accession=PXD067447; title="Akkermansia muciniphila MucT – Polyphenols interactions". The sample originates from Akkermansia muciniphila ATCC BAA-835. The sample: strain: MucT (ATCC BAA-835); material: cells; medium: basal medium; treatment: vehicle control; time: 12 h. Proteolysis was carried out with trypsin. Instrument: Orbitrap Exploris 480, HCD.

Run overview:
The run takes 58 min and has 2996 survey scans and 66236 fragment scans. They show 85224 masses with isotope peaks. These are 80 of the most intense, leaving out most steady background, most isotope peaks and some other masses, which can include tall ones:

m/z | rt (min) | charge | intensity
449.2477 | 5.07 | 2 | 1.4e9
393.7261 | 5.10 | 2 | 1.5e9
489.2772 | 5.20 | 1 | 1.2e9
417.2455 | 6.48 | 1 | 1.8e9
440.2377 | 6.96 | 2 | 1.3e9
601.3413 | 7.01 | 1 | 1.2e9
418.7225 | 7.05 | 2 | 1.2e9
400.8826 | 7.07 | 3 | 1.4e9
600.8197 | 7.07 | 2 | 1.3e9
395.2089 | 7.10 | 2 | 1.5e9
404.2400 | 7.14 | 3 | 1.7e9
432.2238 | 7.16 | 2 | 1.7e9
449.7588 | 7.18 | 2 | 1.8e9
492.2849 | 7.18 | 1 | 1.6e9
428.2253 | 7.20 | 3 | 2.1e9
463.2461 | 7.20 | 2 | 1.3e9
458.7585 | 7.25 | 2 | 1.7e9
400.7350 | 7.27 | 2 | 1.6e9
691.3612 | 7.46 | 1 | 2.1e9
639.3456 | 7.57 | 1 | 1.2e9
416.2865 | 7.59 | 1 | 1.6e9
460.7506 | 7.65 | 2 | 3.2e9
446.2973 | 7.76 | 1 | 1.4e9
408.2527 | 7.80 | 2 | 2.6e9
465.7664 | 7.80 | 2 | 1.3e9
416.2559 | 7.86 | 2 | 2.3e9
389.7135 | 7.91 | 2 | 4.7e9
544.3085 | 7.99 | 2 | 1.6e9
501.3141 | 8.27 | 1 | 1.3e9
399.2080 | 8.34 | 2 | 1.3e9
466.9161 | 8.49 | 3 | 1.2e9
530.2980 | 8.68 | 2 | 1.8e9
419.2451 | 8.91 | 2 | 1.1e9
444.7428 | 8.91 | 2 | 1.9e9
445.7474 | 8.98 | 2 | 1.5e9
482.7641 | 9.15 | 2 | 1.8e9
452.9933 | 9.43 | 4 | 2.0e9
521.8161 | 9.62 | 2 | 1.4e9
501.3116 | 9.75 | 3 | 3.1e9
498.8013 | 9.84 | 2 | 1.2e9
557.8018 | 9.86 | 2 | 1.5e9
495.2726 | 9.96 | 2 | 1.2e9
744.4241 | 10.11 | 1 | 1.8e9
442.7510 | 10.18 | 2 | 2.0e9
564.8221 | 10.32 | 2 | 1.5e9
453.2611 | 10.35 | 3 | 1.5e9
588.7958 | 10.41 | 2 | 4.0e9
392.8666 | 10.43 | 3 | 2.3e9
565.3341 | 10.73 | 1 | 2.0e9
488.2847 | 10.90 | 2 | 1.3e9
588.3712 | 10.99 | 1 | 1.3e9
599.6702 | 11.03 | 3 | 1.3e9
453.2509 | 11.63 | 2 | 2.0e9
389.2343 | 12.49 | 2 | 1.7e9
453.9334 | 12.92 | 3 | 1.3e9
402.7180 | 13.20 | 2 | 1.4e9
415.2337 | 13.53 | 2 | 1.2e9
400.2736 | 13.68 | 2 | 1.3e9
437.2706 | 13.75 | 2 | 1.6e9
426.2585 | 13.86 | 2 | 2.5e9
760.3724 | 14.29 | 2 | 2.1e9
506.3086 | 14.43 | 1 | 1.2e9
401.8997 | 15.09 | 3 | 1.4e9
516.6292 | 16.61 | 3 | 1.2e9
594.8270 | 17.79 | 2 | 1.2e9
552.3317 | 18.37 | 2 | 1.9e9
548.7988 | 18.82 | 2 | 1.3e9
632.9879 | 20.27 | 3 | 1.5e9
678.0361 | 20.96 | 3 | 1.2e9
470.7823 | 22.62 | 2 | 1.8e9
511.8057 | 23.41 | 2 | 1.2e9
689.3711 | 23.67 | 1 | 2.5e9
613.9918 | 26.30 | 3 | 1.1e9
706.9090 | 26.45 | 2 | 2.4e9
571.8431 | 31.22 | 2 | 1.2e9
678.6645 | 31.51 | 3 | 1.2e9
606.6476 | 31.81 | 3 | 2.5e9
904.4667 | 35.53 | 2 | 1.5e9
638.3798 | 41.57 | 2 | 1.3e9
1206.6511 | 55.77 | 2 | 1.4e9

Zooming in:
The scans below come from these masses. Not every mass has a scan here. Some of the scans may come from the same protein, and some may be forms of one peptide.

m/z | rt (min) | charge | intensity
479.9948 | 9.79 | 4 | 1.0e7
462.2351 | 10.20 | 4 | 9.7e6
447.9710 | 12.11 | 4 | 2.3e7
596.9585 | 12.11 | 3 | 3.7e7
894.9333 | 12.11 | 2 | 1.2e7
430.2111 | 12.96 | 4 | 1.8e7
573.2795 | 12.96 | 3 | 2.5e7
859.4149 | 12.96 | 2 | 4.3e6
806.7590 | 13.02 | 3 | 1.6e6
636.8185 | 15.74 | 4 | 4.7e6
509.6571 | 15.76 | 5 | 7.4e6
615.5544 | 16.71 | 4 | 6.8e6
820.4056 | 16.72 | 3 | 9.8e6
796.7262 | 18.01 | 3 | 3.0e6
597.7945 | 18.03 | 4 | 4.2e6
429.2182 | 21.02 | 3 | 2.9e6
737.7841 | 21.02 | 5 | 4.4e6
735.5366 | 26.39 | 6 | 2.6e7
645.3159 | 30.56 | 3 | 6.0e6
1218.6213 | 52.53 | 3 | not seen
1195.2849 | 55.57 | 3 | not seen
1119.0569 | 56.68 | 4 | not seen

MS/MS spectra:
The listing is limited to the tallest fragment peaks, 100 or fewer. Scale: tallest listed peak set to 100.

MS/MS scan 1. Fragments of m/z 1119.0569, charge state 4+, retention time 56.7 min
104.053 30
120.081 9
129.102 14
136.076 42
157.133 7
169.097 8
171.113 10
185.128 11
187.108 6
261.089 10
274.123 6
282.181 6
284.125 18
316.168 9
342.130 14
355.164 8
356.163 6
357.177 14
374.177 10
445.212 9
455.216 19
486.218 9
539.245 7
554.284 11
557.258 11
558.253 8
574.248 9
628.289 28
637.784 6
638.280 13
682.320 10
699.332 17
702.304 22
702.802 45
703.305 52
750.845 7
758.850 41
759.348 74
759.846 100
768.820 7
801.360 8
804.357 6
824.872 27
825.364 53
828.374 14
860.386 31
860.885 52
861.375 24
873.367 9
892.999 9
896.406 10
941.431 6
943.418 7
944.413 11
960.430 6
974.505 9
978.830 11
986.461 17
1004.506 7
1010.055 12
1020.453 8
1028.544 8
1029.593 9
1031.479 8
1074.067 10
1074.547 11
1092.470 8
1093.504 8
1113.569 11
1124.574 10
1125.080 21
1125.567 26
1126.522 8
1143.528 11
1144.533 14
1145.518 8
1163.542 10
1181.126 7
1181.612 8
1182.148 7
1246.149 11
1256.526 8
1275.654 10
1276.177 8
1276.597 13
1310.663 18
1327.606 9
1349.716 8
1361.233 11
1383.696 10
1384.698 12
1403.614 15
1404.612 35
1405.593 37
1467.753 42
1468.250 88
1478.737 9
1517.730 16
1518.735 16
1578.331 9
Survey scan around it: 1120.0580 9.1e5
Hits: {"FGEYGGVYLPDELVPAFEEITEAYQTIAHSAQFINELRR": 0.60}
Protein: Tryptophan synthase beta chain (trpB, B2UM74), if the peptide is right
Peak labels: 120.081 [imm. F] | 136.076 [imm. Y] | 873.367 [b8] | 978.830 [y25 3+] | 986.461 [b9] | 1074.067 [y18 2+] | 1124.574 [y19 2+] | 1125.080 [y19 2+ 13C] | 1181.126 [y20 2+] | 1327.606 [b12] | 1383.696 [y23 2+] | 1467.753 [y25 2+] | 1468.250 [y25 2+ 13C]

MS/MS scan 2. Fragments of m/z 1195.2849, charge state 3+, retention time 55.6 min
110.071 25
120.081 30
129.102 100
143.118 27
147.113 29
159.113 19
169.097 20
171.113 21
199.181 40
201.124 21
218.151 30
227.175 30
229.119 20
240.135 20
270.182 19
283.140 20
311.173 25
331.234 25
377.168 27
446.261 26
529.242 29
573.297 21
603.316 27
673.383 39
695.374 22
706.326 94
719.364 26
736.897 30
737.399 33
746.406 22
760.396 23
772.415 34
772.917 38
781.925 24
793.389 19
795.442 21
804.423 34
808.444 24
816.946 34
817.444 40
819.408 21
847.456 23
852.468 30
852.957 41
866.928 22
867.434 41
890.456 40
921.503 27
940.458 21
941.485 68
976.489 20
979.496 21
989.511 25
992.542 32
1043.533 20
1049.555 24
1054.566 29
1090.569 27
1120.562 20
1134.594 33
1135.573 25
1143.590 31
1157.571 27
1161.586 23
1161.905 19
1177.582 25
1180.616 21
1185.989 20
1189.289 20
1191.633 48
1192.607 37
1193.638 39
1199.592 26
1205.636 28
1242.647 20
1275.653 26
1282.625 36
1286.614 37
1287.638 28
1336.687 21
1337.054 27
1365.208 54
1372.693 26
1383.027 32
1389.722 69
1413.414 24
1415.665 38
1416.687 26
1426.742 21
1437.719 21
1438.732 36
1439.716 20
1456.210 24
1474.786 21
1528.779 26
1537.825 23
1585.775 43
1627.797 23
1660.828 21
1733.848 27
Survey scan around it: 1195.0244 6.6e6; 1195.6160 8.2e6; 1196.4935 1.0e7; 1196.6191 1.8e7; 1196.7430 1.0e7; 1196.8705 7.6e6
Hits: {"IIAETGAGQHGVALATAAAFFGLECEIHMGAVDIAK picked at isotope +1": 0.90}
Protein: Tryptophan synthase beta chain (trpB, B2UM74)
Peak labels: 110.071 [imm. H] | 120.081 [imm. F] | 129.102 [y1-H2O] | 147.113 [y1] | 199.181 [a2] | 201.124 [y2-NH3] | 218.151 [y2] | 227.175 [b2] | 331.234 [y3] | 446.261 [y4] | 603.316 [b13 2+] | 673.383 [y7] | 695.374 [b15 2+] | 736.897 [b16-H2O 2+] | 737.399 [b16-NH3 2+] | 772.415 [b17-H2O 2+] | 772.917 [b17-NH3 2+] | 793.389 [y15 2+] | 804.423 [y8] | 816.946 [b18 2+] | 817.444 [b18 2+ 13C] | 852.468 [b19 2+] | 866.928 [y16 2+] | 867.434 [y16 2+ 13C] | 940.458 [y17 2+] | 941.485 [y9] | 1054.566 [y10] | 1134.594 [b12] | 1189.289 [precursor-NH3 3+] | 1205.636 [b13] | 1286.614 [y12] | 1389.722 [b15] | 1415.665 [y13] | 1426.742 [y28-H2O 2+] | 1528.779 [y14] | 1585.775 [y15]

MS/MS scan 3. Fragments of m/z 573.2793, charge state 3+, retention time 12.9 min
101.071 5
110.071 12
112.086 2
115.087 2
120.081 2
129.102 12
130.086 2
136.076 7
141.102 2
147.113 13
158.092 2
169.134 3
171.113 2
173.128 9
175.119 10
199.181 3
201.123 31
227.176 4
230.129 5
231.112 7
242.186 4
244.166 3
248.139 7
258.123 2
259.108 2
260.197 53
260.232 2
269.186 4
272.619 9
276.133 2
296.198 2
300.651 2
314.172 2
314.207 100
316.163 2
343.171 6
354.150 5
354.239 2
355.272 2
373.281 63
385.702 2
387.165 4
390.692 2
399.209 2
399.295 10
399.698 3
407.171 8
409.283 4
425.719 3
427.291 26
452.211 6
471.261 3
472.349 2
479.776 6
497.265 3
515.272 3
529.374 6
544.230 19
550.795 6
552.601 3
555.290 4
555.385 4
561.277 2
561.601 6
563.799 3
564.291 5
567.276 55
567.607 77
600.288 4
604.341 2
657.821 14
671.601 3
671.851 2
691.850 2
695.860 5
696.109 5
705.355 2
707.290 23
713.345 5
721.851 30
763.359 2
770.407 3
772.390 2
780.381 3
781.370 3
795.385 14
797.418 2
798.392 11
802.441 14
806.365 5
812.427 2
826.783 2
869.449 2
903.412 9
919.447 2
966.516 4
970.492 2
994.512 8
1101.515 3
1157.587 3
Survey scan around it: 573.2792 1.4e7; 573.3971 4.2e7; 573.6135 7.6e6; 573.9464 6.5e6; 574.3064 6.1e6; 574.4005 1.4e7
Hits: {"QFQGRPTPVYHCER": 0.99}
Protein: Tryptophan synthase beta chain (trpB, B2UM74)
Peak labels: 101.071 [a1] | 110.071 [imm. H] | 112.086 [imm. R-NH3] | 120.081 [imm. F] | 136.076 [imm. Y] | 158.092 [y1-NH3] | 175.119 [y1] | 248.139 [a2] | 258.123 [b2-H2O] | 259.108 [b2-NH3] | 272.619 [y4 2+] | 276.133 [b2] | 300.651 [b5-NH3 2+] | 354.150 [y5 2+] | 387.165 [b3-NH3] | 399.209 [b7-H2O 2+] | 399.698 [b7-NH3 2+] | 407.171 [y3] | 452.211 [y7 2+] | 497.265 [b9-H2O 2+] | 544.230 [y4] | 567.276 [precursor-H2O 3+] | 567.607 [precursor-NH3 3+] | 600.288 [b5-NH3] | 657.821 [y11 2+] | 707.290 [y5] | 713.345 [y12-NH3 2+] | 721.851 [y12 2+] | 763.359 [b13-H2O 2+] | 795.385 [y13 2+] | 798.392 [b7-NH3] | 806.365 [y6] | 903.412 [y7] | 994.512 [b9-NH3] | 1101.515 [y9]

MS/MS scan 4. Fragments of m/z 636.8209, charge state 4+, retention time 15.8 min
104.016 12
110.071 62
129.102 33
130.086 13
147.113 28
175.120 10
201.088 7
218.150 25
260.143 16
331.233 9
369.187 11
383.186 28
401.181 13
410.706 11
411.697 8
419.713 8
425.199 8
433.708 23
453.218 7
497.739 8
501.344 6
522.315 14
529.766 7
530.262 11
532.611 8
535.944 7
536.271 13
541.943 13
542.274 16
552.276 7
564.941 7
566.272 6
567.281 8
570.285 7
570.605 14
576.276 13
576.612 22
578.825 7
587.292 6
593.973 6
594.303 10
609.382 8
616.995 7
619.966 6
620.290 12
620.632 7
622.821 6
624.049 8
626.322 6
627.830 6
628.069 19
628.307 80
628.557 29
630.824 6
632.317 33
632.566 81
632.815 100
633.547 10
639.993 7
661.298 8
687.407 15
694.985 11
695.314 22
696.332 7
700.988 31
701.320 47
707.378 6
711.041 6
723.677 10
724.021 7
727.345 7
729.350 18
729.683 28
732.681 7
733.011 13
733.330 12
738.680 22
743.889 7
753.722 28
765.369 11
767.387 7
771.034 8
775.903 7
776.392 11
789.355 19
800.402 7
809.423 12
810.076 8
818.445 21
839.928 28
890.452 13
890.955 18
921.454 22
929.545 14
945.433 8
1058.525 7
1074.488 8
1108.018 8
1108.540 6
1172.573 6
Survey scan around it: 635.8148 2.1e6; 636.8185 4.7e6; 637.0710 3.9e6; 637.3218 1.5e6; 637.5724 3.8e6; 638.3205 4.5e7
Hits: {"REDLNHTGAHKLNHCMGEGLLAK": 0.99}
Protein: Tryptophan synthase beta chain (trpB, B2UM74)
Peak labels: 110.071 [imm. H] | 129.102 [y1-H2O] | 130.086 [y1-NH3] | 147.113 [y1] | 218.150 [y2] | 331.233 [y3] | 383.186 [b6 2+] | 401.181 [b3] | 425.199 [b7-NH3 2+] | 433.708 [b7 2+] | 453.218 [b8-H2O 2+] | 497.739 [b9 2+] | 501.344 [y5] | 529.766 [y10 2+] | 541.943 [b14 3+] | 542.274 [b14 3+ 13C] | 566.272 [b10 2+] | 576.276 [b15 3+] | 576.612 [b15 3+ 13C] | 593.973 [y17 3+] | 594.303 [y17 3+ 13C] | 619.966 [b16 3+] | 628.307 [b5] | 632.317 [precursor-H2O 4+] | 632.566 [precursor-NH3 4+] | 632.815 [precursor-NH3 4+ 13C] | 687.407 [y7] | 700.988 [b19 3+] | 701.320 [b19 3+ 13C] | 707.378 [y13 2+] | 738.680 [b20 3+] | 743.889 [b13 2+] | 753.722 [y21 3+] | 765.369 [b6] | 767.387 [y14-NH3 2+] | 775.903 [y14 2+] | 818.445 [y8] | 839.928 [y16 2+] | 890.452 [y17 2+] | 890.955 [y17 2+ 13C] | 921.454 [y9] | 1058.525 [y10] | 1172.573 [y11]

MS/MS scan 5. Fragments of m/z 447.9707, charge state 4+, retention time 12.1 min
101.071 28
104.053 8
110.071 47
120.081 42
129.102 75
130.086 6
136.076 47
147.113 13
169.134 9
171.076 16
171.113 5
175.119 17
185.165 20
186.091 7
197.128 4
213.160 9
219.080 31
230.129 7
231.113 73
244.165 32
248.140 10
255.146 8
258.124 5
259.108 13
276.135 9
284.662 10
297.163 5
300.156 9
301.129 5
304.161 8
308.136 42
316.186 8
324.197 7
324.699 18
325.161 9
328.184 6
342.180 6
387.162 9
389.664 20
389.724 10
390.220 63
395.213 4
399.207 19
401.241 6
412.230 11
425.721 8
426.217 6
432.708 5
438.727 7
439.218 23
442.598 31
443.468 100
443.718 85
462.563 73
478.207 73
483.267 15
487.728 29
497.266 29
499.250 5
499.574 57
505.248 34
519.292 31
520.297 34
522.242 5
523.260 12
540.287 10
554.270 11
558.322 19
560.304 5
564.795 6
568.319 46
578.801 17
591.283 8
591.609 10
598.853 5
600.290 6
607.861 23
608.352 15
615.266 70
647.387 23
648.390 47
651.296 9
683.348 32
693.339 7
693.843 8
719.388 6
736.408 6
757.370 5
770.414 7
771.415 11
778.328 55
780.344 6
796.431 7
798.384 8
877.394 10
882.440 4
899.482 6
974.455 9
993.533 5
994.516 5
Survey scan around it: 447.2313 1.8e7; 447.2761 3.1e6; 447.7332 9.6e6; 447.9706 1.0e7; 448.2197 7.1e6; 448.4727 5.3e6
Compared with scan 3, the neutral mass is about 71.04 Da heavier. Shared peaks include scan 3's b2 and y1. Shifted by that mass, divided by the ion's charge: that scan's y3 to 478.207, y4 to 615.266, y4 2+ to 308.136, y5 to 778.328, y5 2+ to 389.664.
Hits: {"QFQGRPTPVYHC(pam)ER": 0.90}
Protein: Tryptophan synthase beta chain (trpB, B2UM74)
Peak labels: 101.071 [a1] | 110.071 [imm. H] | 120.081 [imm. F] | 136.076 [imm. Y] | 169.134 [int. PV-CO] | 175.119 [y1] | 197.128 [int. PV] | 248.140 [a2] | 258.124 [b2-H2O] | 259.108 [b2-NH3] | 276.135 [b2] | 300.156 [b5-H2O 2+] | 301.129 [int. YH] | 304.161 [y2] | 308.136 [y4 2+] | 387.162 [b3-NH3] | 389.664 [y5 2+] | 399.207 [b7-H2O 2+] | 412.230 [int. GRPT] | 443.468 [precursor-H2O 4+] | 443.718 [precursor-NH3 4+] | 462.563 [y11 3+] | 478.207 [y3] | 487.728 [y7 2+] | 497.266 [b9-H2O 2+] | 505.248 [y12 3+] | 554.270 [y13 3+] | 578.801 [b10-H2O 2+] | 600.290 [b5-NH3] | 615.266 [y4] | 693.339 [y11 2+] | 693.843 [y11 2+ 13C] | 757.370 [y12 2+] | 778.328 [y5] | 798.384 [b7-NH3] | 877.394 [y6] | 974.455 [y7] | 993.533 [b9-H2O] | 994.516 [b9-NH3]

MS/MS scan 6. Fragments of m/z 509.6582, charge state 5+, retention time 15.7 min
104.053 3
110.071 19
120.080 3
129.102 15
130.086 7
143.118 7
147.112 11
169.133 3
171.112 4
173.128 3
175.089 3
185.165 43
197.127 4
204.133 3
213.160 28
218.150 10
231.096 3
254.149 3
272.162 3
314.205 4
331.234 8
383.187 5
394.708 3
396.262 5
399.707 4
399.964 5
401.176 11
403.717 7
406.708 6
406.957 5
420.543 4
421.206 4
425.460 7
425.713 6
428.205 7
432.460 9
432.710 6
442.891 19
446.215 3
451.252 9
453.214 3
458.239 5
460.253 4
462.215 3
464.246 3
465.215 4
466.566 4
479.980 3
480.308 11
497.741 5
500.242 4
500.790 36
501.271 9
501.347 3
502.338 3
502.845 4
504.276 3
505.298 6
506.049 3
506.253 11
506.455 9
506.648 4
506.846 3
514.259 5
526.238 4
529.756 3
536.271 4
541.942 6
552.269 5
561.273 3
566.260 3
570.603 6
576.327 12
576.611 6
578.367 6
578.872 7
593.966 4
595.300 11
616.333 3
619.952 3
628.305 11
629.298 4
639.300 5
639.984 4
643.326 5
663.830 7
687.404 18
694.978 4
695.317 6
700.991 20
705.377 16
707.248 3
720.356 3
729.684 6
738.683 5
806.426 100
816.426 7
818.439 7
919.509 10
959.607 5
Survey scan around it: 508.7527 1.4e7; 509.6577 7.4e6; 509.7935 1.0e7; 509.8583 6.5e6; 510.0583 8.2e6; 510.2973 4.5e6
Same neutral mass as scan 4, in a different charge state and at about the same time. Shared peaks include that scan's y1, y2, y3, y5, y7, y8, y10 2+ and y17 3+.
Hits: {"REDLNHTGAHKLNHCMGEGLLAK": 0.99}
Protein: Tryptophan synthase beta chain (trpB, B2UM74)
Peak labels: 104.053 [imm. M] | 110.071 [imm. H] | 129.102 [y1-H2O] | 130.086 [y1-NH3] | 147.112 [y1] | 218.150 [y2] | 314.205 [y3-NH3] | 331.234 [y3] | 383.187 [b6 2+] | 401.176 [b3] | 420.543 [b11 3+] | 453.214 [b8-H2O 2+] | 458.239 [b12 3+] | 462.215 [b8 2+] | 497.741 [b9 2+] | 501.347 [y5] | 506.049 [precursor-H2O 5+] | 506.253 [precursor-NH3 5+] | 506.455 [precursor-NH3 5+ 13C] | 514.259 [b4] | 529.756 [y10 2+] | 541.942 [b14 3+] | 566.260 [b10 2+] | 593.966 [y17 3+] | 619.952 [b16 3+] | 628.305 [b5] | 643.326 [y12 2+] | 687.404 [y7] | 700.991 [b19 3+] | 738.683 [b20 3+] | 818.439 [y8]
Probably mixed in: VLTEASTLGK (2+, m/z 509.79): 204.133 [y2] | 213.160 [b2] | 505.298 [y5] | 705.377 [y7] | 806.426 [y8] | 919.509 [y9]

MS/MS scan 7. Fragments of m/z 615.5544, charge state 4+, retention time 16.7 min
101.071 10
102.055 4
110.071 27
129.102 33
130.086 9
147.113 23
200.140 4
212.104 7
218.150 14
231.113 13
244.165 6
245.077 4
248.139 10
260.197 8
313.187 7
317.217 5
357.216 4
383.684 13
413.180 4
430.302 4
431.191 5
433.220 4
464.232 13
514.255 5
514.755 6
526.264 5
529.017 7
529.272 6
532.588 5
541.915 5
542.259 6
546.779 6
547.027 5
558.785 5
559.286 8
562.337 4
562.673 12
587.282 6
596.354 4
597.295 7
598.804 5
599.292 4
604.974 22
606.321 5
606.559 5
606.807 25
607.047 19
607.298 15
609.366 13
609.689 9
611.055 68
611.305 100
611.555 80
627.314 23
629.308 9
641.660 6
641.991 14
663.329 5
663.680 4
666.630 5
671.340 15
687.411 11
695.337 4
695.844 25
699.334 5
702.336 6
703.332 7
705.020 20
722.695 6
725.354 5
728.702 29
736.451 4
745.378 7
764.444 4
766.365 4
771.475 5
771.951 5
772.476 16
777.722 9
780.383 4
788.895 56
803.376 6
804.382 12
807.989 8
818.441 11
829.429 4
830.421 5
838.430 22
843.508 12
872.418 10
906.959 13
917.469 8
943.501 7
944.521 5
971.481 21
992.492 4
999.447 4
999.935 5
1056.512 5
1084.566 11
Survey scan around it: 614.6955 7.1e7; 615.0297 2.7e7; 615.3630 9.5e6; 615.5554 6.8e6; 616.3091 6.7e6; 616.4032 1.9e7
Hits: {"EDLNHTGAHKLNHC(pam)MGEGLLAK": 0.40}
Protein: Tryptophan synthase beta chain (trpB, B2UM74), if the peptide is right
Peak labels: 102.055 [a1] | 110.071 [imm. H] | 129.102 [y1-H2O] | 130.086 [y1-NH3] | 147.113 [y1] | 200.140 [y2-H2O] | 218.150 [y2] | 245.077 [b2] | 526.264 [y19 4+] | 611.055 [precursor-H2O 4+] | 611.305 [precursor-H2O 4+ 13C] | 611.555 [precursor-H2O 4+ 13C2] | 663.329 [y18 3+] | 687.411 [y7] | 725.354 [b13-H2O 2+] | 818.441 [y8] | 838.430 [y15-NH3 2+] | 917.469 [y17-NH3 2+] | 992.492 [y9] | 999.447 [b18-H2O 2+] | 999.935 [b18-NH3 2+]

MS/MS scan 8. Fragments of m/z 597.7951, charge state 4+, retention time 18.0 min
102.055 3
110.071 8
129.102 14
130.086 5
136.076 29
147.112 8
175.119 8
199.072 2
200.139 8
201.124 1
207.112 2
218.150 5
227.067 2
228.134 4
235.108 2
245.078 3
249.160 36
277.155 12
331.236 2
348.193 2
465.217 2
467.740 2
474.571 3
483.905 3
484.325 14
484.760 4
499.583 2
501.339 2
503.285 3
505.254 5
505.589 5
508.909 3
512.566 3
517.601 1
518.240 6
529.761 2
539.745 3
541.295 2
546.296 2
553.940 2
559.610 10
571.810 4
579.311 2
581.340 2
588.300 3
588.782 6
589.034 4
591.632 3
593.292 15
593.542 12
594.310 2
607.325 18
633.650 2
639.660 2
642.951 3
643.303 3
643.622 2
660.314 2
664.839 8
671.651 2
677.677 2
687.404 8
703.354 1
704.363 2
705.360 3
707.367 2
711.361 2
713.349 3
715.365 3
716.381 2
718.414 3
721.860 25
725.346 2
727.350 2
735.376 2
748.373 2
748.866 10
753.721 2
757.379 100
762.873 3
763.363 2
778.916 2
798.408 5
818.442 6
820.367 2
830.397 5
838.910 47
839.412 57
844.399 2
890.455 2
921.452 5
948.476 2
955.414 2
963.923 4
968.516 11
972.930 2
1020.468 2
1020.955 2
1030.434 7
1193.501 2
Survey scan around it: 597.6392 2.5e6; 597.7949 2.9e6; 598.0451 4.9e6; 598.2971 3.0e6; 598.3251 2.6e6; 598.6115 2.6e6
Compared with scan 4, this peptide measures about 156.10 Da lighter. Shared peaks include that scan's y5, y7, y8, y9, y10 2+, y13 2+, y17 2+ and y21 3+. Shifted by that mass: scan 4's b3 to 245.078 (b2 here).
Hits: {"EDLNHTGAHKLNHCMGEGLLAK": 0.99}
Protein: Tryptophan synthase beta chain (trpB, B2UM74)
Peak labels: 102.055 [a1] | 110.071 [imm. H] | 129.102 [y1-H2O] | 130.086 [y1-NH3] | 147.112 [y1] | 200.139 [y2-H2O] | 201.124 [y2-NH3] | 218.150 [y2] | 227.067 [b2-H2O] | 245.078 [b2] | 331.236 [y3] | 501.339 [y5] | 517.601 [y14 3+] | 529.761 [y10 2+] | 593.292 [precursor-H2O 4+] | 593.542 [precursor-NH3 4+] | 639.660 [y18 3+] | 677.677 [y19 3+] | 687.404 [y7] | 707.367 [y13 2+] | 715.365 [y20 3+] | 725.346 [b13-H2O 2+] | 753.721 [y21 3+] | 818.442 [y8] | 820.367 [b8-H2O] | 890.455 [y17 2+] | 921.452 [y9] | 963.923 [b18-H2O 2+] | 972.930 [b18 2+] | 1020.468 [b19-H2O 2+] | 1020.955 [b19-NH3 2+]

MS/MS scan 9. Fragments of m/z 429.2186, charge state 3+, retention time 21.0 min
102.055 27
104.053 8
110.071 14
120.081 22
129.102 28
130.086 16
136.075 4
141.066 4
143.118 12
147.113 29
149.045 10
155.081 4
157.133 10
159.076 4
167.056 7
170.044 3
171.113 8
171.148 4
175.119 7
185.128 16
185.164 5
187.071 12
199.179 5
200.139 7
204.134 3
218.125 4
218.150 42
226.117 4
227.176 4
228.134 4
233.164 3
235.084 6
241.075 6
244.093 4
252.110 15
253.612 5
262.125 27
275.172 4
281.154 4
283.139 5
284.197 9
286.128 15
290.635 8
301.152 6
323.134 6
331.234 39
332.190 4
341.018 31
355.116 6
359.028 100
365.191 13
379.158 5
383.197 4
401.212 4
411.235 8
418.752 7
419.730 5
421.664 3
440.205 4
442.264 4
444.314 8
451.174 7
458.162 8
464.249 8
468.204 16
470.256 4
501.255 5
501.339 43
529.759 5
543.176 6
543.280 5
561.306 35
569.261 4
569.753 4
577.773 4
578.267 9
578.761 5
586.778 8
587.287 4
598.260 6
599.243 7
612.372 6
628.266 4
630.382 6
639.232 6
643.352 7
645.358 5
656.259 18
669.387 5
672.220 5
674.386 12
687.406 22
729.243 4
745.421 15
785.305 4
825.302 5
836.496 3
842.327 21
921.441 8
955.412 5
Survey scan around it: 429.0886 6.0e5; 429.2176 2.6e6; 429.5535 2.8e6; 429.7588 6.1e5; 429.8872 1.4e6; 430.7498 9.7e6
Relative to scan 8, the neutral mass is about 1102.52 Da lighter. The peaks in common include that scan's y1, y2, y3, y5, y7 and y10 2+. Shifted by that mass, divided by the ion's charge: scan 8's b18 2+ to 421.664 (b8 2+ here).
Hits: {"LNHCMGEGLLAK": 0.99}
Protein: Tryptophan synthase beta chain (trpB, B2UM74)
Peak labels: 102.055 [imm. E] | 104.053 [imm. M] | 110.071 [imm. H] | 129.102 [y1-H2O] | 130.086 [y1-NH3] | 147.113 [y1] | 200.139 [a2] | 218.150 [y2] | 228.134 [b2] | 244.093 [int. GEG] | 284.197 [int. GLL] | 331.234 [y3] | 355.116 [int. NHC] | 365.191 [b3] | 401.212 [y8-NH3 2+] | 421.664 [b8 2+] | 440.205 [a4] | 444.314 [y4] | 451.174 [b4-NH3] | 468.204 [b4] | 501.339 [y5] | 529.759 [y10 2+] | 577.773 [y11-H2O 2+] | 578.267 [y11-NH3 2+] | 586.778 [y11 2+] | 599.243 [b5] | 612.372 [y6-H2O] | 628.266 [a6] | 630.382 [y6] | 639.232 [b6-NH3] | 656.259 [b6] | 669.387 [y7-H2O] | 687.406 [y7] | 785.305 [b7] | 825.302 [b8-NH3] | 842.327 [b8] | 955.412 [b9]

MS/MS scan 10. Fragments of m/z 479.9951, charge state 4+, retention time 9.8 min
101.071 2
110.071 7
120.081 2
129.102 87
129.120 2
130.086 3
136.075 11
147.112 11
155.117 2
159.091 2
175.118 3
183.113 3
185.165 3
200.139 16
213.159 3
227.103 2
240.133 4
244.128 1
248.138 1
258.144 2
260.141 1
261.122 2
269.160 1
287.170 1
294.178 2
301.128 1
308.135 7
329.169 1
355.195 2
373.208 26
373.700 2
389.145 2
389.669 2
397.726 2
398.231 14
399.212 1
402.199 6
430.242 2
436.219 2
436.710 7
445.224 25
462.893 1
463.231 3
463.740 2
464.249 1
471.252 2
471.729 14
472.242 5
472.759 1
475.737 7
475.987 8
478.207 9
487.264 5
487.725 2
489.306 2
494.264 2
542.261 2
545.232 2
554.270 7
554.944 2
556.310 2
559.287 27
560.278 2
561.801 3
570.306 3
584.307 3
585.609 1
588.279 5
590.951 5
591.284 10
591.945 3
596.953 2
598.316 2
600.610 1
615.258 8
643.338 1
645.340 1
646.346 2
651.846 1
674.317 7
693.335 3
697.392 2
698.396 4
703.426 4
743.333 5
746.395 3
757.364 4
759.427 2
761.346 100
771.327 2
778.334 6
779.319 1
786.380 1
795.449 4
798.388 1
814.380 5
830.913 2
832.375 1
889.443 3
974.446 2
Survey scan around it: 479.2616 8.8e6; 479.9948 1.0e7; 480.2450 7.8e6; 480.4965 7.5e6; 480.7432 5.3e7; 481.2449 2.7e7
Relative to scan 5, the neutral mass is about 128.10 Da heavier. Shared peaks include that scan's y4 2+, y5, y5 2+, y7, y7 2+, y11 2+, y12 2+ and y13 3+.
Hits: {"KQFQGRPTPVYHC(pam)ER": 0.75}
Protein: Tryptophan synthase beta chain (trpB, B2UM74), if the peptide is right
Peak labels: 101.071 [imm. Q] | 110.071 [imm. H] | 120.081 [b2-H2O 2+] | 136.075 [imm. Y] | 175.118 [y1] | 240.133 [b2-NH3] | 308.135 [y4 2+] | 373.208 [b6 2+] | 389.669 [y5 2+] | 463.740 [b8-NH3 2+] | 475.737 [precursor-NH3 4+] | 475.987 [precursor-NH3 4+ 13C] | 478.207 [y3] | 487.725 [y7 2+] | 554.270 [y13 3+] | 561.801 [b10-NH3 2+] | 570.306 [b10 2+] | 596.953 [y14 3+] | 615.258 [y4] | 643.338 [b11-NH3 2+] | 651.846 [b11 2+] | 693.335 [y11 2+] | 757.364 [y12 2+] | 778.334 [y5] | 798.388 [b13-H2O 2+] | 830.913 [y13 2+] | 974.446 [y7]

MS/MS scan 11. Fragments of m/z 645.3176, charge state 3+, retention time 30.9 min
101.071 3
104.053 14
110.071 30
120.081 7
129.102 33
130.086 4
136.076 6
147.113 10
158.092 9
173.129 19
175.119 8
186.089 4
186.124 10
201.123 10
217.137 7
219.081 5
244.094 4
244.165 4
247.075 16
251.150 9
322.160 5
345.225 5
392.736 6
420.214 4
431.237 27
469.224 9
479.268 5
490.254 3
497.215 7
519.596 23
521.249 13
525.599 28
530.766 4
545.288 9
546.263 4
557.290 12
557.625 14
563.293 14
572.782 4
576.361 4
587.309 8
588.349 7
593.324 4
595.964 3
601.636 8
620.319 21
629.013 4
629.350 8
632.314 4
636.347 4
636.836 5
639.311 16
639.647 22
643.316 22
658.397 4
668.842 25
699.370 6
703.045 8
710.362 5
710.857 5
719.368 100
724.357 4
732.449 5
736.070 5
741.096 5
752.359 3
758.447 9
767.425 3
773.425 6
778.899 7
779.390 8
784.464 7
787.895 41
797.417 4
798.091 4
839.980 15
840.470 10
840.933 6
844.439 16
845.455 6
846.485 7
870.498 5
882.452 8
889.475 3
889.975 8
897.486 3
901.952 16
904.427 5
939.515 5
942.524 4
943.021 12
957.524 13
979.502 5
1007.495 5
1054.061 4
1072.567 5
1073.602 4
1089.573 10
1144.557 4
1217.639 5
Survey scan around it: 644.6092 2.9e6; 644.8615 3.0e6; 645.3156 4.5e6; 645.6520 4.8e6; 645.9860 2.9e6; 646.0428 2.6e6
Hits: {"MDLHTYLRNFPDAQGR": 0.99}
Protein: Tryptophan synthase beta chain (trpB, B2UM74)
Peak labels: 101.071 [imm. Q] | 104.053 [imm. M] | 110.071 [imm. H] | 120.081 [imm. F] | 136.076 [imm. Y] | 158.092 [y1-NH3] | 175.119 [y1] | 186.089 [int. QG] | 219.081 [a2] | 247.075 [b2] | 251.150 [int. LH] | 322.160 [y6 2+] | 431.237 [y4] | 469.224 [a4] | 497.215 [b4] | 525.599 [y13 3+] | 530.766 [y9 2+] | 546.263 [y5] | 563.293 [y14 3+] | 572.782 [b9 2+] | 587.309 [y10 2+] | 601.636 [y15 3+] | 639.311 [precursor-H2O 3+] | 639.647 [precursor-NH3 3+] | 643.316 [y6] | 668.842 [y11 2+] | 710.362 [y12-H2O 2+] | 710.857 [y12-NH3 2+] | 719.368 [y12 2+] | 752.359 [b12 2+] | 787.895 [y13 2+] | 844.439 [y14 2+] | 901.952 [y15 2+] | 904.427 [y8] | 1144.557 [b9]

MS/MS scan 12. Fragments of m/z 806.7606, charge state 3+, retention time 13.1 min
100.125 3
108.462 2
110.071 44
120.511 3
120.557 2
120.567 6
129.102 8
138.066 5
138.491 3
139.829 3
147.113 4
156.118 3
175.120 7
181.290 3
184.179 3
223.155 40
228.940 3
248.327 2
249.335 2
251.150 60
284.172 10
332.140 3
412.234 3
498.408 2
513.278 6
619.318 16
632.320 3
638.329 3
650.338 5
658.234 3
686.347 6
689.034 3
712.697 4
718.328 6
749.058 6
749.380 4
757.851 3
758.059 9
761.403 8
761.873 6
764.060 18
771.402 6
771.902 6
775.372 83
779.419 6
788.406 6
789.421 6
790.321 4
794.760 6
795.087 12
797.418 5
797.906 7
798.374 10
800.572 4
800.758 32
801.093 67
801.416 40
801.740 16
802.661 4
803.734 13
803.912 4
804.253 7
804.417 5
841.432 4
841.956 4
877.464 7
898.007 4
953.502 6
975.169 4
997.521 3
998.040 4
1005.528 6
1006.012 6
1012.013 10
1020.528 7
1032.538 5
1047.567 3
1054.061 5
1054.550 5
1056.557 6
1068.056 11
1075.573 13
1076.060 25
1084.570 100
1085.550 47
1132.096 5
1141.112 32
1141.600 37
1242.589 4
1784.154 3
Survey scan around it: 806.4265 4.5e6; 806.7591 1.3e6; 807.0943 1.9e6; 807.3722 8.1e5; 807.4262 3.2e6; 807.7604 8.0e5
Hits: {"HLGTSQIYLKREDLNHTGAHK": 0.99}
Protein: Tryptophan synthase beta chain (trpB, B2UM74)
Peak labels: 110.071 [imm. H] | 129.102 [y1-H2O] | 147.113 [y1] | 223.155 [a2] | 251.150 [b2] | 284.172 [y2] | 412.234 [y4] | 513.278 [y5] | 632.320 [y6-H2O] | 650.338 [y6] | 771.402 [b13 2+] | 771.902 [b13 2+ 13C] | 800.758 [precursor-H2O 3+] | 801.093 [precursor-NH3 3+] | 877.464 [y8] | 953.502 [b16 2+] | 1005.528 [y17 2+] | 1032.538 [b18 2+] | 1068.056 [b19 2+] | 1075.573 [y19-H2O 2+] | 1076.060 [y19-NH3 2+] | 1084.570 [y19 2+] | 1132.096 [y20-H2O 2+] | 1141.112 [y20 2+]

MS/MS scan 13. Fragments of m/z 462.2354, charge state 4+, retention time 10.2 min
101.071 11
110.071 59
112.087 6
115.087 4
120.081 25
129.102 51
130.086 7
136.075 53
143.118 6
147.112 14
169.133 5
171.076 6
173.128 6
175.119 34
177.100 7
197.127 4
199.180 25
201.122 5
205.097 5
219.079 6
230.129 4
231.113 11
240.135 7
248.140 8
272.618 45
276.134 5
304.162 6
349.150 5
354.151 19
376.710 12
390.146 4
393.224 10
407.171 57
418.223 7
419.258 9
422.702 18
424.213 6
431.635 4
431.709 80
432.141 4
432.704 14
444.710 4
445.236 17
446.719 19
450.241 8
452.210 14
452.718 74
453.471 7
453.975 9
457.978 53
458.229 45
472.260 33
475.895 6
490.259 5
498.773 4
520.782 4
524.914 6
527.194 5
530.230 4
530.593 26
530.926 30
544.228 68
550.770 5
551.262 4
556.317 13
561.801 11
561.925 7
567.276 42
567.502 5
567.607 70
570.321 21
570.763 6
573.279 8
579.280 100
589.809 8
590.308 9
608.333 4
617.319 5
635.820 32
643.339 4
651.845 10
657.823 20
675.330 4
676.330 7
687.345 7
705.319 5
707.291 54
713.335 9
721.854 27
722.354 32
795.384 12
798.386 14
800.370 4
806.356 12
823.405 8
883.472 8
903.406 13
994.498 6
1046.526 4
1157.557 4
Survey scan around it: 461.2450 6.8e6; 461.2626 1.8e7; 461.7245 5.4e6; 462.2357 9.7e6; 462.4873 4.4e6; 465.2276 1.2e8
Relative to scan 3, the neutral mass is about 128.10 Da heavier. Recurring here: that scan's y5, y5 2+, y6, y7, y7 2+, y11 2+, y12 2+ and y13 2+.
Hits: {"KQFQGRPTPVYHCER": 0.99}
Protein: Tryptophan synthase beta chain (trpB, B2UM74)
Peak labels: 101.071 [imm. Q] | 110.071 [imm. H] | 112.087 [imm. R-NH3] | 120.081 [b2-H2O 2+] | 136.075 [imm. Y] | 169.133 [int. PV-CO] | 175.119 [y1] | 197.127 [int. PV] | 240.135 [b2-NH3] | 248.140 [int. QF-CO] | 272.618 [y4 2+] | 276.134 [int. QF] | 304.162 [y2] | 354.151 [y5 2+] | 390.146 [y3-NH3] | 407.171 [y3] | 452.210 [y7 2+] | 457.978 [precursor-NH3 4+] | 458.229 [precursor-NH3 4+ 13C] | 472.260 [b8 2+] | 520.782 [b9 2+] | 530.593 [y13 3+] | 530.926 [y13 3+ 13C] | 544.228 [y4] | 551.262 [y9 2+] | 561.801 [b10-NH3 2+] | 570.321 [b10 2+] | 573.279 [y14 3+] | 643.339 [b11-NH3 2+] | 651.845 [b11 2+] | 657.823 [y11 2+] | 707.291 [y5] | 713.335 [y12-NH3 2+] | 721.854 [y12 2+] | 722.354 [y12 2+ 13C] | 795.384 [y13 2+] | 806.356 [y6] | 903.406 [y7]

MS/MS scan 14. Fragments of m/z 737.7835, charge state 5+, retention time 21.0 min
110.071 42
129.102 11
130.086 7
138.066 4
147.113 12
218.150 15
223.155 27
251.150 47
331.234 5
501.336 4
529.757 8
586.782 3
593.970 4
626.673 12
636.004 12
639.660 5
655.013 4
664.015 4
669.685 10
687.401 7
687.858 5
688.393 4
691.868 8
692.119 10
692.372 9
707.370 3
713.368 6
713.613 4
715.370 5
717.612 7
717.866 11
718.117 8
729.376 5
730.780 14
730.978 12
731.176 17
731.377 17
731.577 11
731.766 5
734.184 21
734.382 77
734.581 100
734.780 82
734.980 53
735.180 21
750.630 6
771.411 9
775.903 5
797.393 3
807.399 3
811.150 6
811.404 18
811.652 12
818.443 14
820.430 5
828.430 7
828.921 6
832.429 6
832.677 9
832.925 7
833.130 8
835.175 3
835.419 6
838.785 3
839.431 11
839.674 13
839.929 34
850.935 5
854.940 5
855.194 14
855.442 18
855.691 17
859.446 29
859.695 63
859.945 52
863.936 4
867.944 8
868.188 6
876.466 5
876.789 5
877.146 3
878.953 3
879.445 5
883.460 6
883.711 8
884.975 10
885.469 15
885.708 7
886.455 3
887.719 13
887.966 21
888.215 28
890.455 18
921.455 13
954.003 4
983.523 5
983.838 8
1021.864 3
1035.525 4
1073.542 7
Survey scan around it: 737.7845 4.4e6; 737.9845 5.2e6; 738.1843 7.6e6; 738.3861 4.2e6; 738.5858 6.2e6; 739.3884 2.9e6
Compared with scan 6, the neutral mass is about 1140.63 Da heavier. Recurring here: that scan's y1, y2, y3, y5, y7, y8, y10 2+ and y17 3+.
Hits: {"HLGTSQIYLKREDLNHTGAHKLNHCMGEGLLAK": 0.98}
Protein: Tryptophan synthase beta chain (trpB, B2UM74)
Peak labels: 110.071 [imm. H] | 129.102 [y1-H2O] | 130.086 [y1-NH3] | 147.113 [y1] | 218.150 [y2] | 223.155 [a2] | 251.150 [b2] | 331.234 [y3] | 501.336 [y5] | 529.757 [y10 2+] | 586.782 [y11 2+] | 593.970 [y17 3+] | 636.004 [b16 3+] | 639.660 [y18 3+] | 669.685 [b17 3+] | 687.401 [y7] | 707.370 [y13 2+] | 715.370 [y20 3+] | 734.184 [precursor-H2O 5+] | 734.382 [precursor-NH3 5+] | 734.581 [precursor-NH3 5+ 13C] | 734.780 [precursor-NH3 5+ 13C2] | 734.980 [precursor-NH3 5+ 13C3] | 771.411 [b13 2+] | 775.903 [y14 2+] | 818.443 [y8] | 839.929 [y16 2+] | 876.466 [b23 3+] | 884.975 [b15 2+] | 885.469 [b15 2+ 13C] | 890.455 [y17 2+] | 921.455 [y9]

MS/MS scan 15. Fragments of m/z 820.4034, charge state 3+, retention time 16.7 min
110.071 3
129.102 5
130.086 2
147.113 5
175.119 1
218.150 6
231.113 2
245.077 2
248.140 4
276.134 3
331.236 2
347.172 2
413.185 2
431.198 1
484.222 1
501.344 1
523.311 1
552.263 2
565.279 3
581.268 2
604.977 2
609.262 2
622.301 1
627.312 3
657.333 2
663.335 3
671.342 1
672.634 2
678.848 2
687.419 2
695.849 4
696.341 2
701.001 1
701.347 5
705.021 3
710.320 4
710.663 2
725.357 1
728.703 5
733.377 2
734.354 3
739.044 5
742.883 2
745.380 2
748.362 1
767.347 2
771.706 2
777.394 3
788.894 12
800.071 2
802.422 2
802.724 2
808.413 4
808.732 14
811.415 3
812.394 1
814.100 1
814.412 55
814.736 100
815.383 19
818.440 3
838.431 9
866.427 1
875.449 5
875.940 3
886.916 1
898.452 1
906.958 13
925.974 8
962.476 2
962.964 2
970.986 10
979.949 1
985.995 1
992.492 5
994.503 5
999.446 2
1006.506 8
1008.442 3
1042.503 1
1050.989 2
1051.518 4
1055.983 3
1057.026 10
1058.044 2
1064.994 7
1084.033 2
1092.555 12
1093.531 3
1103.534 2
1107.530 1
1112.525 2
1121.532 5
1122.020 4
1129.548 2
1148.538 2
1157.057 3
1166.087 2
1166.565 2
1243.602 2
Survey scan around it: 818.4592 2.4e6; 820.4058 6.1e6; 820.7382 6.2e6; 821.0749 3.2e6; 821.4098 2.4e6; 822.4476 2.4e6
Against scan 8, the neutral mass is about 71.04 Da heavier. The peaks in common include scan 8's b2, y1, y2, y3, y5 and y8. Moved by the same mass, divided by the ion's charge: that scan's b18 2+ to 1008.442, y9 to 992.492, y10 2+ to 565.279, y13 2+ to 742.883, y17 2+ to 925.974.
Hits: {"EDLNHTGAHKLNHC(pam)MGEGLLAK": 0.90}
Protein: Tryptophan synthase beta chain (trpB, B2UM74)
Peak labels: 110.071 [imm. H] | 129.102 [y1-H2O] | 130.086 [y1-NH3] | 147.113 [y1] | 218.150 [y2] | 245.077 [b2] | 331.236 [y3] | 501.344 [y5] | 552.263 [b10 2+] | 565.279 [y10 2+] | 581.268 [a5] | 609.262 [b5] | 622.301 [y11 2+] | 678.848 [y12 2+] | 710.320 [b6] | 725.357 [b13-H2O 2+] | 734.354 [b13 2+] | 739.044 [y20 3+] | 742.883 [y13 2+] | 767.347 [b7] | 777.394 [y21 3+] | 802.422 [y14-H2O 2+] | 811.415 [y14 2+] | 814.412 [precursor-H2O 3+] | 814.736 [precursor-NH3 3+] | 818.440 [y8] | 838.431 [y15-NH3 2+] | 866.427 [y16-H2O 2+] | 875.449 [y16 2+] | 886.916 [b15 2+] | 925.974 [y17 2+] | 979.949 [b17 2+] | 985.995 [y18-NH3 2+] | 992.492 [y9] | 994.503 [y18 2+] | 999.446 [b18-H2O 2+] | 1008.442 [b18 2+] | 1042.503 [y19-H2O 2+] | 1051.518 [y19 2+] | 1055.983 [b19-H2O 2+] | 1064.994 [b19 2+] | 1103.534 [b10] | 1112.525 [y10-NH3] | 1121.532 [b20 2+] | 1129.548 [y10] | 1148.538 [b21-NH3 2+] | 1157.057 [b21 2+] | 1243.602 [y11]

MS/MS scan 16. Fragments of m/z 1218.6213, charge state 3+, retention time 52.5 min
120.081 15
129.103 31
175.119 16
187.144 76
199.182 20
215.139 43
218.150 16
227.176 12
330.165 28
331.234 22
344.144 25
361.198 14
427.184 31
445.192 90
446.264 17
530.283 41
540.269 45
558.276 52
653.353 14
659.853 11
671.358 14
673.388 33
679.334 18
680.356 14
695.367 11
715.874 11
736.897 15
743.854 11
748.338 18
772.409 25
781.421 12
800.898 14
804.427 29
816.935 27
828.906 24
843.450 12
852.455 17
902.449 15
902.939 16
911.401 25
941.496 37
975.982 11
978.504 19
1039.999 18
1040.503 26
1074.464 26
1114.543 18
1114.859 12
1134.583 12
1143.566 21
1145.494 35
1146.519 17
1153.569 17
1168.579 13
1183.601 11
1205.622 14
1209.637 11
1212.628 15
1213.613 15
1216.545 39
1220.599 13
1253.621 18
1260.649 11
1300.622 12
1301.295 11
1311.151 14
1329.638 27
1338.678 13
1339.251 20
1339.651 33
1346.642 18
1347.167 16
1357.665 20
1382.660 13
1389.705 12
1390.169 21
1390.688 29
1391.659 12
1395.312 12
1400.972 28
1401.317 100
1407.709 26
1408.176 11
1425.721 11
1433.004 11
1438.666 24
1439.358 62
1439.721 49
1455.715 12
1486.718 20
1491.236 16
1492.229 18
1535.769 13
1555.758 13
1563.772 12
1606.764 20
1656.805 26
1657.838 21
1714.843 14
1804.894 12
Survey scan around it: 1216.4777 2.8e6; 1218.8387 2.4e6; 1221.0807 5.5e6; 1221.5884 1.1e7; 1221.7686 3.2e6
Hits: {"IIAETGAGQHGVALATAAAFFGLEC(pam)EIHMGAVDIAK": 0.90}
Protein: Tryptophan synthase beta chain (trpB, B2UM74)
Peak labels: 120.081 [imm. F] | 129.103 [y1-H2O] | 199.182 [a2] | 218.150 [y2] | 227.176 [b2] | 331.234 [y3] | 446.264 [y4] | 659.853 [b14 2+] | 673.388 [y7] | 679.334 [y12 2+] | 695.367 [b15 2+] | 736.897 [b16-H2O 2+] | 743.854 [y13 2+] | 772.409 [b17-H2O 2+] | 781.421 [b17 2+] | 804.427 [y8] | 816.935 [b18 2+] | 828.906 [y15 2+] | 843.450 [b19-H2O 2+] | 852.455 [b19 2+] | 902.449 [y16 2+] | 941.496 [y9] | 975.982 [y17 2+] | 978.504 [b10] | 1134.583 [b12] | 1168.579 [y22 2+] | 1183.601 [y11] | 1205.622 [b13] | 1212.628 [precursor-H2O 3+] | 1260.649 [y24 2+] | 1300.622 [b26 2+] | 1338.678 [y26 2+] | 1339.651 [y12-H2O] | 1357.665 [y12] | 1425.721 [b28 2+] | 1486.718 [y13] | 1491.236 [b29 2+] | 1563.772 [y31 2+] | 1656.805 [y15]

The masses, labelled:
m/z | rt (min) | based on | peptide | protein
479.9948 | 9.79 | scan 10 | KQFQGRPTPVYHC(pam)ER (uncertain) | trpB, if the peptide is right
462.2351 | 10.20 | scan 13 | KQFQGRPTPVYHCER | trpB
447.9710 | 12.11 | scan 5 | QFQGRPTPVYHC(pam)ER | trpB
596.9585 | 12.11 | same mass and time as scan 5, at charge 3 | QFQGRPTPVYHC(pam)ER | trpB
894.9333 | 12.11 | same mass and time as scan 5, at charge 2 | QFQGRPTPVYHC(pam)ER | trpB
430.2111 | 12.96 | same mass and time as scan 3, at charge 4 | QFQGRPTPVYHCER | trpB
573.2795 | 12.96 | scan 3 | QFQGRPTPVYHCER | trpB
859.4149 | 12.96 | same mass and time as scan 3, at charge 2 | QFQGRPTPVYHCER | trpB
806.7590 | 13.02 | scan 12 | HLGTSQIYLKREDLNHTGAHK | trpB
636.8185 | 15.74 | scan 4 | REDLNHTGAHKLNHCMGEGLLAK | trpB
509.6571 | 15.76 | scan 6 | REDLNHTGAHKLNHCMGEGLLAK | trpB
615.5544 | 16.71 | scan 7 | EDLNHTGAHKLNHC(pam)MGEGLLAK (only a guess) | trpB, if the peptide is right
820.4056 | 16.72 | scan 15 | EDLNHTGAHKLNHC(pam)MGEGLLAK | trpB
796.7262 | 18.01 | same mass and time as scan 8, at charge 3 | EDLNHTGAHKLNHCMGEGLLAK | trpB
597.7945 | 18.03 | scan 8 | EDLNHTGAHKLNHCMGEGLLAK | trpB
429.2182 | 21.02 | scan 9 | LNHCMGEGLLAK | trpB
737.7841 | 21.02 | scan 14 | HLGTSQIYLKREDLNHTGAHKLNHCMGEGLLAK | trpB
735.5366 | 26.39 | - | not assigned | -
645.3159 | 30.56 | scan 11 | MDLHTYLRNFPDAQGR | trpB
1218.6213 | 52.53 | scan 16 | IIAETGAGQHGVALATAAAFFGLEC(pam)EIHMGAVDIAK | trpB
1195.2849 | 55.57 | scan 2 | IIAETGAGQHGVALATAAAFFGLECEIHMGAVDIAK picked at isotope +1 | trpB
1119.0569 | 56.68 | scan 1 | FGEYGGVYLPDELVPAFEEITEAYQTIAHSAQFINELRR (uncertain) | trpB, if the peptide is right

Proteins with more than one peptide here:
- Scans 2, 3, 4, 5, 6, 8, 9, 11, 12, 13, 14, 15 and 16: 9 peptides of Tryptophan synthase beta chain (trpB, B2UM74). These scans cover residues 1-16, 58-72, 76-108 and 115-150 of its 407 residues. Scans 1, 7 and 10 may belong here too.